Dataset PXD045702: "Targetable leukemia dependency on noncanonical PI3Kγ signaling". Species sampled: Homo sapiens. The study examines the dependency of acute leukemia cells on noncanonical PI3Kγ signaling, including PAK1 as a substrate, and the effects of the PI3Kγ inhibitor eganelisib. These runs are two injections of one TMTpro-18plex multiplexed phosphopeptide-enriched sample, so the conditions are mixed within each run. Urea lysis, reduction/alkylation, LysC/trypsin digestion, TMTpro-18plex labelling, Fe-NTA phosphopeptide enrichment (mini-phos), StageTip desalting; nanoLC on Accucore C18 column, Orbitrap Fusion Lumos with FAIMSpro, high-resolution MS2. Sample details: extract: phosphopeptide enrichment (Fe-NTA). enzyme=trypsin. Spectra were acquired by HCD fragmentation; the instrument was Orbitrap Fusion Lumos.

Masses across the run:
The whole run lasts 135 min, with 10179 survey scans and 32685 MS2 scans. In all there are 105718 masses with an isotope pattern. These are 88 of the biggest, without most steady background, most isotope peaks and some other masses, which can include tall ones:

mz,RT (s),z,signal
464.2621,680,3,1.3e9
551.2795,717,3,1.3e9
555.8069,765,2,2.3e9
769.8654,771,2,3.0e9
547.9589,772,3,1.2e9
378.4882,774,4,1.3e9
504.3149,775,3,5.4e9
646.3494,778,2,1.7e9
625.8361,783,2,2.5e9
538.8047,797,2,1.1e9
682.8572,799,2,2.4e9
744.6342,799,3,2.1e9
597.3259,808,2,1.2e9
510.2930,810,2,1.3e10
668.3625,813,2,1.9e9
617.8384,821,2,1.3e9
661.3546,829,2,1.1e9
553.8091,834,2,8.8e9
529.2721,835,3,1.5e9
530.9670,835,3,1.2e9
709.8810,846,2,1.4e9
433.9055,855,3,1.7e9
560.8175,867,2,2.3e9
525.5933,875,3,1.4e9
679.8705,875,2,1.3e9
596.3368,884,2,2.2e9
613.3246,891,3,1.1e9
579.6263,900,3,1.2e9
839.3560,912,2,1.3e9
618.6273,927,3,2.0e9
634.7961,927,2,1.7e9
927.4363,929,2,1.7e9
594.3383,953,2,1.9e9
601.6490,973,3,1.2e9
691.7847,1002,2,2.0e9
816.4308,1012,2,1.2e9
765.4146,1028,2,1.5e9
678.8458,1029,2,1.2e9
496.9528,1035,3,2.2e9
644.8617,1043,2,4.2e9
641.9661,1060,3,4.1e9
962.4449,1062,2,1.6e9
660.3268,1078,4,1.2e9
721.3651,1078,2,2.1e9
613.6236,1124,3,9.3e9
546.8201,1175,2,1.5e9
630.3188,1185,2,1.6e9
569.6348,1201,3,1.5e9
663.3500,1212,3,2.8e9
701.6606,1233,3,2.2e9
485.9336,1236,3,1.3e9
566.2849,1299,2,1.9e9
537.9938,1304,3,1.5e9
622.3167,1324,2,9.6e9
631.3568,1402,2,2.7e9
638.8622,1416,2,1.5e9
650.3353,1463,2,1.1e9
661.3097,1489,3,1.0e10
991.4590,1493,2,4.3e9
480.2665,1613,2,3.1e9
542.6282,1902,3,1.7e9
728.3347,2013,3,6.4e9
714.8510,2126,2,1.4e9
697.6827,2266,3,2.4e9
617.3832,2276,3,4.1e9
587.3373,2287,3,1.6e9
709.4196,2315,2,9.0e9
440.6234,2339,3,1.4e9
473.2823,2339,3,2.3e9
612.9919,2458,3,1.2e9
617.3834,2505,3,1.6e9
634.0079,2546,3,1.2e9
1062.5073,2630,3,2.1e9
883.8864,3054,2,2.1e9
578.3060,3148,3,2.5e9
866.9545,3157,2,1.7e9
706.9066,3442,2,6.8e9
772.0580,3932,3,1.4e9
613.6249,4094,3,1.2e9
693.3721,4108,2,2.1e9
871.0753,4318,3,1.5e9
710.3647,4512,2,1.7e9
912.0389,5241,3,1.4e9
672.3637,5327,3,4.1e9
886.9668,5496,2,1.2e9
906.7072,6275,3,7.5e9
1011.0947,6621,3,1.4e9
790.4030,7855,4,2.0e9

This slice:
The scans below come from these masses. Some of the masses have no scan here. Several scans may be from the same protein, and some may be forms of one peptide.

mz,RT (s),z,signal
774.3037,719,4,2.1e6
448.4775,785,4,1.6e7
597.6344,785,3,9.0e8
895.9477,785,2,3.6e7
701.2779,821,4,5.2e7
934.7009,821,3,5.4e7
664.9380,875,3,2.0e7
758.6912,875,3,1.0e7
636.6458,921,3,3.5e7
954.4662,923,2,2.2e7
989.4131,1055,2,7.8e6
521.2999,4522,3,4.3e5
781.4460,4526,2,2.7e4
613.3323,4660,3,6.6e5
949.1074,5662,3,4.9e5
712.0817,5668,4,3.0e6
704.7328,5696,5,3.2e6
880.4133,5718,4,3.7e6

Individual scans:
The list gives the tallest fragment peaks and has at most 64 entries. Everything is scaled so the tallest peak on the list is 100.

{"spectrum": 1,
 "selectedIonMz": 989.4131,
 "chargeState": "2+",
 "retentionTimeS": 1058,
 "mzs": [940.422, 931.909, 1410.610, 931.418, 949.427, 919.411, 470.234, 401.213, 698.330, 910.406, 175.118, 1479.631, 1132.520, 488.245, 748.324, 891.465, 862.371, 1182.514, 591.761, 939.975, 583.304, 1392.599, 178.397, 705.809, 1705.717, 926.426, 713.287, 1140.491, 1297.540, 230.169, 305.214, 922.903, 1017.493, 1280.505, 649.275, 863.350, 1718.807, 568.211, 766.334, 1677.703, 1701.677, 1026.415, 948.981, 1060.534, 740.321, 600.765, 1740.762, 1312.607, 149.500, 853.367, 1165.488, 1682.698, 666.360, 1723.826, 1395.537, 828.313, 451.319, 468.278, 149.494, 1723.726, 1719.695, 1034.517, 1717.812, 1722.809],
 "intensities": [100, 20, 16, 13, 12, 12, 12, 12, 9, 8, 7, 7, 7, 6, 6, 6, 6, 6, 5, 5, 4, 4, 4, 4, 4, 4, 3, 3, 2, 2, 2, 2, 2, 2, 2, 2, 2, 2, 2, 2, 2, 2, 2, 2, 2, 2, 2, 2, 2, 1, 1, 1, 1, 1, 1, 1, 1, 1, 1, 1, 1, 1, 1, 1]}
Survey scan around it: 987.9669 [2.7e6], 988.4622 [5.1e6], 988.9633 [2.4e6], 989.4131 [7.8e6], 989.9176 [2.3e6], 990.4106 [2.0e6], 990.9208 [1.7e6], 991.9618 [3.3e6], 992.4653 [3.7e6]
First choice: [+304.2071]-YDDYRDYDS[+79.9663]PER [0.99]
Protein: RNA-binding protein 5 (RBM5, P52756)
Labelled peaks: y1 at 175.12, tag ion at 305.21, y3 at 401.21, b1 at 468.28, y4-H3PO4 at 470.23, y4 at 568.21, b2 at 583.30, y9-H3PO4 2+ at 591.76, y10-H3PO4 2+ at 649.28, b3 at 698.33, b8 2+ at 705.81, b9-H3PO4 2+ at 740.32, y6-H3PO4 at 748.32, b11-H3PO4 2+ at 853.37, y7-H3PO4 at 863.35, p-H3PO4 2+ at 940.42, b5 at 1017.49, b6 at 1132.52, y9-H3PO4 at 1182.51, y10-H3PO4 at 1297.54, b8-H2O at 1392.60, b8 at 1410.61, b9-H3PO4 at 1479.63, b11-H3PO4 at 1705.72

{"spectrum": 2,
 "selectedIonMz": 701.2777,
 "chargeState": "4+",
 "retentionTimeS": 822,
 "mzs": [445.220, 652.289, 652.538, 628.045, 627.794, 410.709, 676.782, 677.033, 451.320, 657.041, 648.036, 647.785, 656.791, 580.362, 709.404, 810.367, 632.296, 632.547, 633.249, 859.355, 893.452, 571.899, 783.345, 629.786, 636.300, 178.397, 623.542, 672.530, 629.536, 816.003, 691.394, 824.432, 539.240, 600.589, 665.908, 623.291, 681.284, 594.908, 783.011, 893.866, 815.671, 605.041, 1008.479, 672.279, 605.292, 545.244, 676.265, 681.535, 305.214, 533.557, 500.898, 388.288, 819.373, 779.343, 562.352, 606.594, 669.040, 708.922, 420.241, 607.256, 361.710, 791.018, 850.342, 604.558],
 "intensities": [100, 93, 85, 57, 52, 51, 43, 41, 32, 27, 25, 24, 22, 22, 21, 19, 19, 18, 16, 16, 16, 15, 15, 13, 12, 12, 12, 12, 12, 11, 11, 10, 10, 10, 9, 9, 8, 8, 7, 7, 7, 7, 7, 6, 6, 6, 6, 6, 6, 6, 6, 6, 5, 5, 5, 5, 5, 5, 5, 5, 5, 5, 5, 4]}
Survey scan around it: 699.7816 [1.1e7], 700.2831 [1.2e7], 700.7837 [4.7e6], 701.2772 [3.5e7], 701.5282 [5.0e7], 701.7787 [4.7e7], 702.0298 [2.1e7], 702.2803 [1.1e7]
First choice: [+304.2071]-DREDS[+79.9663]PERC[+57.0215]S[+79.9663]DS[+79.9663]DEEK[+304.2071] [0.99]
Protein: Clathrin interactor 1 (CLINT1, Q14677)
Labelled peaks: tag ion at 305.21, b4 2+ at 410.71, b1 at 420.24, b5-H3PO4 2+ at 445.22, y1 at 451.32, y2-H2O at 562.35, y2 at 580.36, b11 3+ at 604.56, b7 2+ at 607.26, p-H3PO4 4+ at 676.78, p-H3PO4 4+ M+1 at 677.03, y3-H2O at 691.39, y3 at 709.40, y4 at 824.43, y11-H3PO4 2+ at 859.36, y5-H3PO4 at 893.45, y6-H3PO4 at 1008.48

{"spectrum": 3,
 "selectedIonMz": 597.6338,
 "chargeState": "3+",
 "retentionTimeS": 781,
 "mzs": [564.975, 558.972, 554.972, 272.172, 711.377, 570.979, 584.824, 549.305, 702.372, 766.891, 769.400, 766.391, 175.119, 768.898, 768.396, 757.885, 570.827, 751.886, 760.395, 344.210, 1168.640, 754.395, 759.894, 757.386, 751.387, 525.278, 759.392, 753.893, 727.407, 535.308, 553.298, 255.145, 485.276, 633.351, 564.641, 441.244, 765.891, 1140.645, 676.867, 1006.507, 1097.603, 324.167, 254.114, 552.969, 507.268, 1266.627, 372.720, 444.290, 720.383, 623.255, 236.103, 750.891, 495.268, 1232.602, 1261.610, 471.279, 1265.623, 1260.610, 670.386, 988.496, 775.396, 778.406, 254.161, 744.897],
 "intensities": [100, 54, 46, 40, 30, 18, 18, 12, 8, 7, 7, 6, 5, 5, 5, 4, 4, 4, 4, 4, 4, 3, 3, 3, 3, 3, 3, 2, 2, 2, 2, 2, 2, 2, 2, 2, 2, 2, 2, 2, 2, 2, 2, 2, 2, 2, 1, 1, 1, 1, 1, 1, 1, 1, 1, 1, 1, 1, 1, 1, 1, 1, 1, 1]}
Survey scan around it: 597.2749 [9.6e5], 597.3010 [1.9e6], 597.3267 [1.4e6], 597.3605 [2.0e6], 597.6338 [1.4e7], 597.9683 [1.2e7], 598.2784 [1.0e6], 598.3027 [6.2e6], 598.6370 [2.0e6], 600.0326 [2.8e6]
First choice: [+304.2071]-RPEGPGAQAPSS[+79.9663]PR [0.99]
Protein: Alpha-taxilin (TXLNA, P40222)
Labelled peaks: y1 at 175.12, y2-H2O at 254.16, y2-NH3 at 255.15, y2 at 272.17, b3 2+ at 344.21, b4 2+ at 372.72, b6-NH3 2+ at 441.24, b7 2+ at 485.28, y5-H3PO4 at 525.28, b8 2+ at 549.31, p-H3PO4 3+ at 564.98, b9 2+ at 584.82, y5 at 623.26, b10 2+ at 633.35, b3-NH3 at 670.39, b11 2+ at 676.87, b12-H3PO4 2+ at 711.38, b4-NH3 at 727.41, y11-H3PO4 at 1006.51, b8 at 1097.60, a9 at 1140.65, b9 at 1168.64, y13-H3PO4 at 1232.60

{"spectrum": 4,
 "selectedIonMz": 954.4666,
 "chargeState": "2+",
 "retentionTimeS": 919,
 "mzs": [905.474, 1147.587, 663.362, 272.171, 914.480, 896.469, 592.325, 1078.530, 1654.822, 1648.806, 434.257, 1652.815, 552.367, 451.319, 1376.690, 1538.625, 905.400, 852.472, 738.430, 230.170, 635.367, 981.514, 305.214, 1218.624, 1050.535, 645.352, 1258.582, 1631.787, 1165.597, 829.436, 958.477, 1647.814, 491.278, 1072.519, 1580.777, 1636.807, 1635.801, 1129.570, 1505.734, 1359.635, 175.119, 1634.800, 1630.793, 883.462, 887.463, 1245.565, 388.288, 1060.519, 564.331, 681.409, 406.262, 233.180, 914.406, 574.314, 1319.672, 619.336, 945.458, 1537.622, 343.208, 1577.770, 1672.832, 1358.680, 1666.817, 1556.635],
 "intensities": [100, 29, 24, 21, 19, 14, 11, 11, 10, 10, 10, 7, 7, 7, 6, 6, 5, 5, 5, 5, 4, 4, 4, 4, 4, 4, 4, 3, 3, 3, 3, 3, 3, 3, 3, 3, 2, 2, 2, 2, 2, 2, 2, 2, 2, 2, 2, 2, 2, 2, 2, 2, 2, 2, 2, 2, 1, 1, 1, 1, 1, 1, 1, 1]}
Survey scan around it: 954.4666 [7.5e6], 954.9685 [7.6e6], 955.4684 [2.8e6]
First choice: [+304.2071]-EGTAPS[+79.9663]ENGETK[+304.2071] [0.99]
Protein: High mobility group nucleosome-binding domain-containing protein 3 (HMGN3, Q15651)
Labelled peaks: tag ion at 305.21, a1 at 406.26, b1 at 434.26, y1 at 451.32, b2 at 491.28, y2 at 552.37, a3 at 564.33, b3-H2O at 574.31, b3 at 592.33, a4 at 635.37, b4-H2O at 645.35, b4 at 663.36, y3 at 681.41, y4 at 738.43, b6-H3PO4 at 829.44, y5 at 852.47, p-H3PO4 2+ at 905.47, p-H2O 2+ at 945.46, b7-H3PO4 at 958.48, y6 at 981.51, y7-H3PO4 at 1050.54, b8-H3PO4 at 1072.52, y8-H3PO4 at 1147.59, y9-H3PO4 at 1218.62, y8 at 1245.57, b10-H3PO4 at 1258.58, y10-H3PO4 at 1319.67, b11-H3PO4 at 1359.64, y11-H3PO4 at 1376.69

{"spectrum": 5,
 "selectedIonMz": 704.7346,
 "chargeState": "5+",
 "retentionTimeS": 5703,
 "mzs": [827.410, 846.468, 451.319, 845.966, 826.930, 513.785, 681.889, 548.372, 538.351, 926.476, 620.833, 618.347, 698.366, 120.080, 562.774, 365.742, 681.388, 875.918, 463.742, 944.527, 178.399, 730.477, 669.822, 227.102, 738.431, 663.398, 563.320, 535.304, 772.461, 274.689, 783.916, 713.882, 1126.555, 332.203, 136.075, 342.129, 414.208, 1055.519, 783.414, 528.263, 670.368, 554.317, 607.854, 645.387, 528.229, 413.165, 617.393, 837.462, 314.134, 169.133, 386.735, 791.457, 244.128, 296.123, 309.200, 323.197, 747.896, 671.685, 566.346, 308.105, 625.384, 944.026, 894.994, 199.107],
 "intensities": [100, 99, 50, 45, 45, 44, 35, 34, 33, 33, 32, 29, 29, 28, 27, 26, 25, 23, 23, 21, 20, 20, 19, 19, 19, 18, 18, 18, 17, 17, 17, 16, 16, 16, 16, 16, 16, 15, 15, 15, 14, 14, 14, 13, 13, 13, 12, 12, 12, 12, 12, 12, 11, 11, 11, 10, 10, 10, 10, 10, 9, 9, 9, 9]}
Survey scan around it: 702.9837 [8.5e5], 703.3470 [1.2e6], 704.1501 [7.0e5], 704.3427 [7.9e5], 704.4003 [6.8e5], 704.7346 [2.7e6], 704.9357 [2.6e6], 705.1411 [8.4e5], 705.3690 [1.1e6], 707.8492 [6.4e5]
First choice: [+304.2071]-ETYEVEASTFC[+57.0215]FPESVDVGGAS[+79.9663]PHSK[+304.2071] selected as M+1 [0.99]
Protein: Cerebral cavernous malformations 2 protein (CCM2, Q9BSQ5)
Labelled peaks: Imm-F at 120.08, Imm-Y at 136.08, PE-CO internal at 199.11, PE internal at 227.10, PES-H2O internal at 296.12, FC[+57.0215] internal at 308.11, PES internal at 314.13, y4 2+ at 386.74, y1 at 451.32, y8-H3PO4 2+ at 513.79, PESVD internal at 528.23, b2 at 535.30, y2 at 538.35, y8 2+ at 562.77, y9-H3PO4 2+ at 563.32, y10-H3PO4 2+ at 620.83, y10 2+ at 669.82, a3 at 670.37, b3 at 698.37, y12-H3PO4 2+ at 713.88, y4 at 772.46, y14-H3PO4 2+ at 826.93, b4 at 827.41, y14 2+ at 875.92, b5 at 926.48, b6 at 1055.52, b7 at 1126.56

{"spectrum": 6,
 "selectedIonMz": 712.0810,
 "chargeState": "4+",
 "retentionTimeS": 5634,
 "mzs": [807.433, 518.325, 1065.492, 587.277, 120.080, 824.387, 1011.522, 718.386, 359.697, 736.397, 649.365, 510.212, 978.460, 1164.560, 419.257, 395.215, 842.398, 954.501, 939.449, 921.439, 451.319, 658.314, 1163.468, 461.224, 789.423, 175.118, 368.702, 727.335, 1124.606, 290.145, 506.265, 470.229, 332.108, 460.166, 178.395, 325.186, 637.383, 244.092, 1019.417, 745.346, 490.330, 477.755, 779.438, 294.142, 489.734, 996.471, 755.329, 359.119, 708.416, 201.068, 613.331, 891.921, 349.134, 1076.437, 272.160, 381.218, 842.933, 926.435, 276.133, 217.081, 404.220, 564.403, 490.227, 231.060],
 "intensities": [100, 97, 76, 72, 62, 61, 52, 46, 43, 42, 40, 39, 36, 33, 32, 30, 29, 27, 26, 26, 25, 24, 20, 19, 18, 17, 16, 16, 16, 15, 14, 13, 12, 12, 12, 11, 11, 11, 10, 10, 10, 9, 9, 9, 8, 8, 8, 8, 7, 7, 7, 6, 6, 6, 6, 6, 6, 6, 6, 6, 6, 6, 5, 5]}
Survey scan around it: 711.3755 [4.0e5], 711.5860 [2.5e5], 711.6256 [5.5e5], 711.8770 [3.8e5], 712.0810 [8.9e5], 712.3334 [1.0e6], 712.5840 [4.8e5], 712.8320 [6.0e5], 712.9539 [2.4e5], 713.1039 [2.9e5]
First choice: [+304.2071]-NVMSAFGLTDDQVSGPPS[+79.9663]APAEDR [0.99]
Protein: Protein TFG (TFG, Q92734)
Labelled peaks: Imm-F at 120.08, y1 at 175.12, TD internal at 217.08, DD internal at 231.06, DQ internal at 244.09, GLT internal at 272.16, AFG internal at 276.13, y2 at 290.15, y5 2+ at 294.14, TDD internal at 332.11, DDQ internal at 359.12, b1 at 419.26, TDDQ internal at 460.17, y9-H3PO4 2+ at 461.22, y10-H3PO4 2+ at 489.73, y4 at 490.23, a2 at 490.33, y9 2+ at 510.21, b2 at 518.33, y5 at 587.28, b3 at 649.37, y6 at 658.31, b4-H2O at 718.39, y7-H3PO4 at 727.34, b4 at 736.40, a5 at 779.44, b5-H2O at 789.42, b5 at 807.43, y8-H3PO4 at 824.39, y9-H3PO4 at 921.44, b6 at 954.50, y10-H3PO4 at 978.46, b7 at 1011.52, y9 at 1019.42, y11-H3PO4 at 1065.49, y10 at 1076.44, b8 at 1124.61, y11 at 1163.47, y12-H3PO4 at 1164.56

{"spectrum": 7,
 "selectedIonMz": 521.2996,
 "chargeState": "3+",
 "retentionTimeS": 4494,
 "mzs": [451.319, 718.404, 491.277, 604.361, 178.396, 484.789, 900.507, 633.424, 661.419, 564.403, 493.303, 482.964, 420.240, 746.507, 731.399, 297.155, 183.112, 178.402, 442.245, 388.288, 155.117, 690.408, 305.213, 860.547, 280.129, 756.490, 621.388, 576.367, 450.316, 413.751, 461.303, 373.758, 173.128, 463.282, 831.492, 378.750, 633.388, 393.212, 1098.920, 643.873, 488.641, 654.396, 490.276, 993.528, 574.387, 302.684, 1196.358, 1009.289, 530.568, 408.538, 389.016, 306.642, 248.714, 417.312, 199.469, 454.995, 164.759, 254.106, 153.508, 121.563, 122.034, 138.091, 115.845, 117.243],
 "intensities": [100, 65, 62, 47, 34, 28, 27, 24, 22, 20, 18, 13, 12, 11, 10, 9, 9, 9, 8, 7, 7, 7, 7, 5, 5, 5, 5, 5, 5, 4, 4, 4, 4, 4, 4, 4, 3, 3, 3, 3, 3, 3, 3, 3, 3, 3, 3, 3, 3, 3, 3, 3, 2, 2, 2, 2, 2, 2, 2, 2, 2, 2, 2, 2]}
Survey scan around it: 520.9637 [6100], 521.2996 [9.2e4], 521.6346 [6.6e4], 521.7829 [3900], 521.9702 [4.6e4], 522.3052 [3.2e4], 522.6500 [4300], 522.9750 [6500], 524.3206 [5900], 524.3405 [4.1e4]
First choice: [+304.2071]-DALNIS[+79.9663]IK[+304.2071] [0.99]
Protein: Zinc finger and BTB domain-containing protein 10 (ZBTB10, Q96DT7)
Labelled peaks: tag ion at 305.21, y4-H3PO4 2+ at 373.76, b1 at 420.24, y1 at 451.32, a2 at 463.28, p-H3PO4 3+ at 488.64, b2 at 491.28, y2 at 564.40, a3 at 576.37, b3 at 604.36, y3-H3PO4 at 633.42, a4 at 690.41, b4 at 718.40, y3 at 731.40, y4-H3PO4 at 746.51, b5 at 831.49, y5-H3PO4 at 860.55, b6-H3PO4 at 900.51

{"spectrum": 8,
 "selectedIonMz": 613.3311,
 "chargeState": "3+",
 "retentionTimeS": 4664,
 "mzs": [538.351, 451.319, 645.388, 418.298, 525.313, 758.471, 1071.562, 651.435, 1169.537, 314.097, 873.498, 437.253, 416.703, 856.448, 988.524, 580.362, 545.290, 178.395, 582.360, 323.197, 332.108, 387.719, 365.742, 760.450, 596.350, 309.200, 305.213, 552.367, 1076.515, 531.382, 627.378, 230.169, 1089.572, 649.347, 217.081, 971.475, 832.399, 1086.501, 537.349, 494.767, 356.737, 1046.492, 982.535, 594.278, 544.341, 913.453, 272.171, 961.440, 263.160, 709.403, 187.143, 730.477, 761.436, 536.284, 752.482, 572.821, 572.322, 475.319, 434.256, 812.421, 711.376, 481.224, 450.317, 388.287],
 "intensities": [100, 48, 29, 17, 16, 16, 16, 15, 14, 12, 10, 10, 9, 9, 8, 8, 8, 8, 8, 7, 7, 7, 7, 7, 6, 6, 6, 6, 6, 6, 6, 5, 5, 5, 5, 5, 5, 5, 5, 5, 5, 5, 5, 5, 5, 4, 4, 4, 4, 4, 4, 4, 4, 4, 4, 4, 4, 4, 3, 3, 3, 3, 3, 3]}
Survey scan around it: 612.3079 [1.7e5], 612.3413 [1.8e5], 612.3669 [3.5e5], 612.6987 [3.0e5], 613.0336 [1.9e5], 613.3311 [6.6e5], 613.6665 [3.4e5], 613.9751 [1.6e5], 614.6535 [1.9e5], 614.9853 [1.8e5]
First choice: [+304.2071]-IGS[+79.9663]TIDDTISK[+304.2071] [0.90]; or [+304.2071]-IGST[+79.9663]IDDTISK[+304.2071] [0.10]
Protein: Clathrin interactor 1 (CLINT1, Q14677)
Labelled peaks under the best match: DT internal at 217.08, tag ion at 305.21, DDT-H2O internal at 314.10, DDT internal at 332.11, b1 at 418.30, y5 2+ at 434.26, y1 at 451.32, b2 at 475.32, y2 at 538.35, b3-H3PO4 at 544.34, b4-H3PO4 at 645.39, y3 at 651.44, y4 at 752.48, b5-H3PO4 at 758.47, b5 at 856.45, b6-H3PO4 at 873.50, b6 at 971.48, y6 at 982.54, b7-H3PO4 at 988.52, b7 at 1086.50, b8-H3PO4 at 1089.57, b8-H2O at 1169.54

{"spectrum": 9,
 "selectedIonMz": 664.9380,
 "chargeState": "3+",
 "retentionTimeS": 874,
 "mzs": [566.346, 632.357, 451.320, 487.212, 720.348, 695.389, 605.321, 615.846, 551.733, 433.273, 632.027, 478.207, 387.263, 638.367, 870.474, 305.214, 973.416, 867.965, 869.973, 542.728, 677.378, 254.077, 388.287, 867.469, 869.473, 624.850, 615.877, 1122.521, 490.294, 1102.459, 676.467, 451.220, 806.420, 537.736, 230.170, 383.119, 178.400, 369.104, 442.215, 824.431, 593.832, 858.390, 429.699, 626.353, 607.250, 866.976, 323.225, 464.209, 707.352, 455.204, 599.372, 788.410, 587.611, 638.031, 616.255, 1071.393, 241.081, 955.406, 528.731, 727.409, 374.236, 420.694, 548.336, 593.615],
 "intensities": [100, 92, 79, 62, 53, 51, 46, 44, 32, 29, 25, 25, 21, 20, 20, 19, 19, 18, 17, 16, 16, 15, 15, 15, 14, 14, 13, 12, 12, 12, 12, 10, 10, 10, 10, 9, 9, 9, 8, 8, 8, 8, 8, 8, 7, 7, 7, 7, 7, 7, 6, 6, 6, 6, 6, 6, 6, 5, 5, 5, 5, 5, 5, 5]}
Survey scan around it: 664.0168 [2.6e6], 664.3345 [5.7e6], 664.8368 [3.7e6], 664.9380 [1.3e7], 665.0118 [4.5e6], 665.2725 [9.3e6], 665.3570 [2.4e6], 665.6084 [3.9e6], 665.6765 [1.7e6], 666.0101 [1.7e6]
First choice: [+304.2071]-QGDDS[+79.9663]S[+79.9663]DEEDK[+304.2071] [0.99]
Protein: Syntaxin-4 (STX4, Q12846)
Labelled peaks: tag ion at 305.21, b1 at 433.27, y1 at 451.32, b2 at 490.29, y2-H2O at 548.34, y2 at 566.35, b3 at 605.32, y3-H2O at 677.38, y3 at 695.39, b4 at 720.35, y4-H2O at 806.42, y4 at 824.43, b7-H3PO4 at 1071.39

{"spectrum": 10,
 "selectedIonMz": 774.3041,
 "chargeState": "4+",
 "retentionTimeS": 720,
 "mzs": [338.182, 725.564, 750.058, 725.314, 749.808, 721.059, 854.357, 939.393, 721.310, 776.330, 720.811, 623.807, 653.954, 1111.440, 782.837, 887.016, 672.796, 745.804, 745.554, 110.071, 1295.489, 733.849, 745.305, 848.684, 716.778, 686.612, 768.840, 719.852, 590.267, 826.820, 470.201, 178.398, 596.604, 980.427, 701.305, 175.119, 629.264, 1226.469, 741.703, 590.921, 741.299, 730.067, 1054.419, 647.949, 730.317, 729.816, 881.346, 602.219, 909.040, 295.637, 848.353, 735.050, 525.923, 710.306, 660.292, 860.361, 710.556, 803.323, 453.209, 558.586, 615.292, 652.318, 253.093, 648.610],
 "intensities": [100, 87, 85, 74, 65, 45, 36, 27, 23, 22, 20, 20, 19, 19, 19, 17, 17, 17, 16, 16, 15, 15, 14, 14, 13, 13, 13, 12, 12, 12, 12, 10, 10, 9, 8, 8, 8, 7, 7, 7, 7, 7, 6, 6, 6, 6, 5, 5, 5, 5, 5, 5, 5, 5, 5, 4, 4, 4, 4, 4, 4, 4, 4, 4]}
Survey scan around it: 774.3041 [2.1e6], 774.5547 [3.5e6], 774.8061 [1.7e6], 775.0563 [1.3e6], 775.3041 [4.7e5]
First choice: [+304.2071]-RNS[+79.9663]DRSEDGYHS[+79.9663]DGDYGEHDYR [0.55]; or [+304.2071]-RNSDRS[+79.9663]EDGYHS[+79.9663]DGDYGEHDYR [0.40]
Protein: RNA-binding protein 5 (RBM5, P52756)
Labelled peaks under the best match: Imm-H at 110.07, y1 at 175.12, HD internal at 253.09, y4 2+ at 295.64, y2 at 338.18, y3 at 453.21, y7 2+ at 470.20, y4 at 590.27, b8-H3PO4 2+ at 623.81, b9-H3PO4 2+ at 652.32, b8 2+ at 672.80, b9 2+ at 701.31, y12-H3PO4 2+ at 716.78, b10-H3PO4 2+ at 733.85, p-H3PO4 4+ at 749.81, p-H3PO4 4+ M+1 at 750.06, y6 at 776.33, b10 2+ at 782.84, y14-H3PO4 2+ at 826.82, y7 at 939.39, y8 at 1054.42, y9 at 1111.44, y10 at 1226.47, y11-H3PO4 at 1295.49

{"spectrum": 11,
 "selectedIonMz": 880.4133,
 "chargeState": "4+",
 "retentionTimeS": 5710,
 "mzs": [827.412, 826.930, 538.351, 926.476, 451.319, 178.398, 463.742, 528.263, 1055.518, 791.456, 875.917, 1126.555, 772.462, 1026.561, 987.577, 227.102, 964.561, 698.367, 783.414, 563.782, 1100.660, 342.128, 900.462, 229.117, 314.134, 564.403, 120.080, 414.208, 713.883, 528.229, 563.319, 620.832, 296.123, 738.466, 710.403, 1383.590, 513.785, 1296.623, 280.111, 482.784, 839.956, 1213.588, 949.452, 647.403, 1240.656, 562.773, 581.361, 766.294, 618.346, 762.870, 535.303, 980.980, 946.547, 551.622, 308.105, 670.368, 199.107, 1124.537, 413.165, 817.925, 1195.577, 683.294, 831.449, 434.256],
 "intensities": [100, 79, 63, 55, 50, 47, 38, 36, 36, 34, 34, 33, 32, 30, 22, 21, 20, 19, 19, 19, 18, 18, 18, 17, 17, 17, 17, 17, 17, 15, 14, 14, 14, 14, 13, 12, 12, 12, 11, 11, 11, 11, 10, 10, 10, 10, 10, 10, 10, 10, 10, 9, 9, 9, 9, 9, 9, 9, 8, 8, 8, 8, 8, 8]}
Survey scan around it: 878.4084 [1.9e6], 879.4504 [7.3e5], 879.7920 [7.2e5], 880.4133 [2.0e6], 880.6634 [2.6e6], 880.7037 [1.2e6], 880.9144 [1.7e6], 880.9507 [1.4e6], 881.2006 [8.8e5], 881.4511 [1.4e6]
First choice: [+304.2071]-ETYEVEASTFC[+57.0215]FPESVDVGGAS[+79.9663]PHSK[+304.2071] [0.99]
Protein: Cerebral cavernous malformations 2 protein (CCM2, Q9BSQ5)
Labelled peaks: Imm-F at 120.08, PE-CO internal at 199.11, PE internal at 227.10, EV internal at 229.12, FC[+57.0215]-CO internal at 280.11, PES-H2O internal at 296.12, FC[+57.0215] internal at 308.11, PES internal at 314.13, b1 at 434.26, y1 at 451.32, y8-H3PO4 2+ at 513.79, PESVD internal at 528.23, b2 at 535.30, y2 at 538.35, y8 2+ at 562.77, y9-H3PO4 2+ at 563.32, y10-H3PO4 2+ at 620.83, a3 at 670.37, b3 at 698.37, y12-H3PO4 2+ at 713.88, y12 2+ at 762.87, y4 at 772.46, y14-H3PO4 2+ at 826.93, b4 at 827.41, y14 2+ at 875.92, y15-H3PO4 2+ at 900.46, b5 at 926.48, y15 2+ at 949.45, y8-H3PO4 at 1026.56, b6 at 1055.52, y8 at 1124.54, b7 at 1126.56, b8-H2O at 1195.58, b8 at 1213.59, y10-H3PO4 at 1240.66, b9-H2O at 1296.62

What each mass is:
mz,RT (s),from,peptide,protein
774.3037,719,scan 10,[+304.2071]-RNS[+79.9663]DRSEDGYHS[+79.9663]DGDYGEHDYR (site uncertain),RBM5
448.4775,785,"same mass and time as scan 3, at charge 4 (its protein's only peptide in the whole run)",[+304.2071]-RPEGPGAQAPSS[+79.9663]PR,TXLNA (rests on one peptide)
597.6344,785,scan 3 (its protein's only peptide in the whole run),[+304.2071]-RPEGPGAQAPSS[+79.9663]PR,TXLNA (rests on one peptide)
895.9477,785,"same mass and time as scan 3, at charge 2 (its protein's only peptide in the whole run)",[+304.2071]-RPEGPGAQAPSS[+79.9663]PR,TXLNA (rests on one peptide)
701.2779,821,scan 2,[+304.2071]-DREDS[+79.9663]PERC[+57.0215]S[+79.9663]DS[+79.9663]DEEK[+304.2071],CLINT1
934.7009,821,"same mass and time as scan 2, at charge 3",[+304.2071]-DREDS[+79.9663]PERC[+57.0215]S[+79.9663]DS[+79.9663]DEEK[+304.2071],CLINT1
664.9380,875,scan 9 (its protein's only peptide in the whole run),[+304.2071]-QGDDS[+79.9663]S[+79.9663]DEEDK[+304.2071],STX4 (rests on one peptide)
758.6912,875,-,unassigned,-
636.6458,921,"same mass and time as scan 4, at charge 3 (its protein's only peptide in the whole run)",[+304.2071]-EGTAPS[+79.9663]ENGETK[+304.2071],HMGN3 (rests on one peptide)
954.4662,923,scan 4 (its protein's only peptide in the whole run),[+304.2071]-EGTAPS[+79.9663]ENGETK[+304.2071],HMGN3 (rests on one peptide)
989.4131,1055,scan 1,[+304.2071]-YDDYRDYDS[+79.9663]PER,RBM5
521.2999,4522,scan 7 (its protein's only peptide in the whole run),[+304.2071]-DALNIS[+79.9663]IK[+304.2071],ZBTB10 (rests on one peptide)
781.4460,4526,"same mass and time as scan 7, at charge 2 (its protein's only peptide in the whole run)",[+304.2071]-DALNIS[+79.9663]IK[+304.2071],ZBTB10 (rests on one peptide)
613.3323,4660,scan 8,[+304.2071]-IGS[+79.9663]TIDDTISK[+304.2071] (site uncertain),CLINT1
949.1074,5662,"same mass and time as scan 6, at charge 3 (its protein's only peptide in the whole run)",[+304.2071]-NVMSAFGLTDDQVSGPPS[+79.9663]APAEDR,TFG (rests on one peptide)
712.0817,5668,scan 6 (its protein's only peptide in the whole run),[+304.2071]-NVMSAFGLTDDQVSGPPS[+79.9663]APAEDR,TFG (rests on one peptide)
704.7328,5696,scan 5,[+304.2071]-ETYEVEASTFC[+57.0215]FPESVDVGGAS[+79.9663]PHSK[+304.2071] selected as M+1,CCM2
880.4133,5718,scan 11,[+304.2071]-ETYEVEASTFC[+57.0215]FPESVDVGGAS[+79.9663]PHSK[+304.2071],CCM2

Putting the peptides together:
- Scans 1 and 10: 2 peptides of RNA-binding protein 5 (RBM5, P52756). These scans cover residues 51-62 and 67-88 of its 815 residues.
- Scans 2 and 8: 2 peptides of Clathrin interactor 1 (CLINT1, Q14677). These scans cover residues 208-218 and 223-238 of its 625 residues.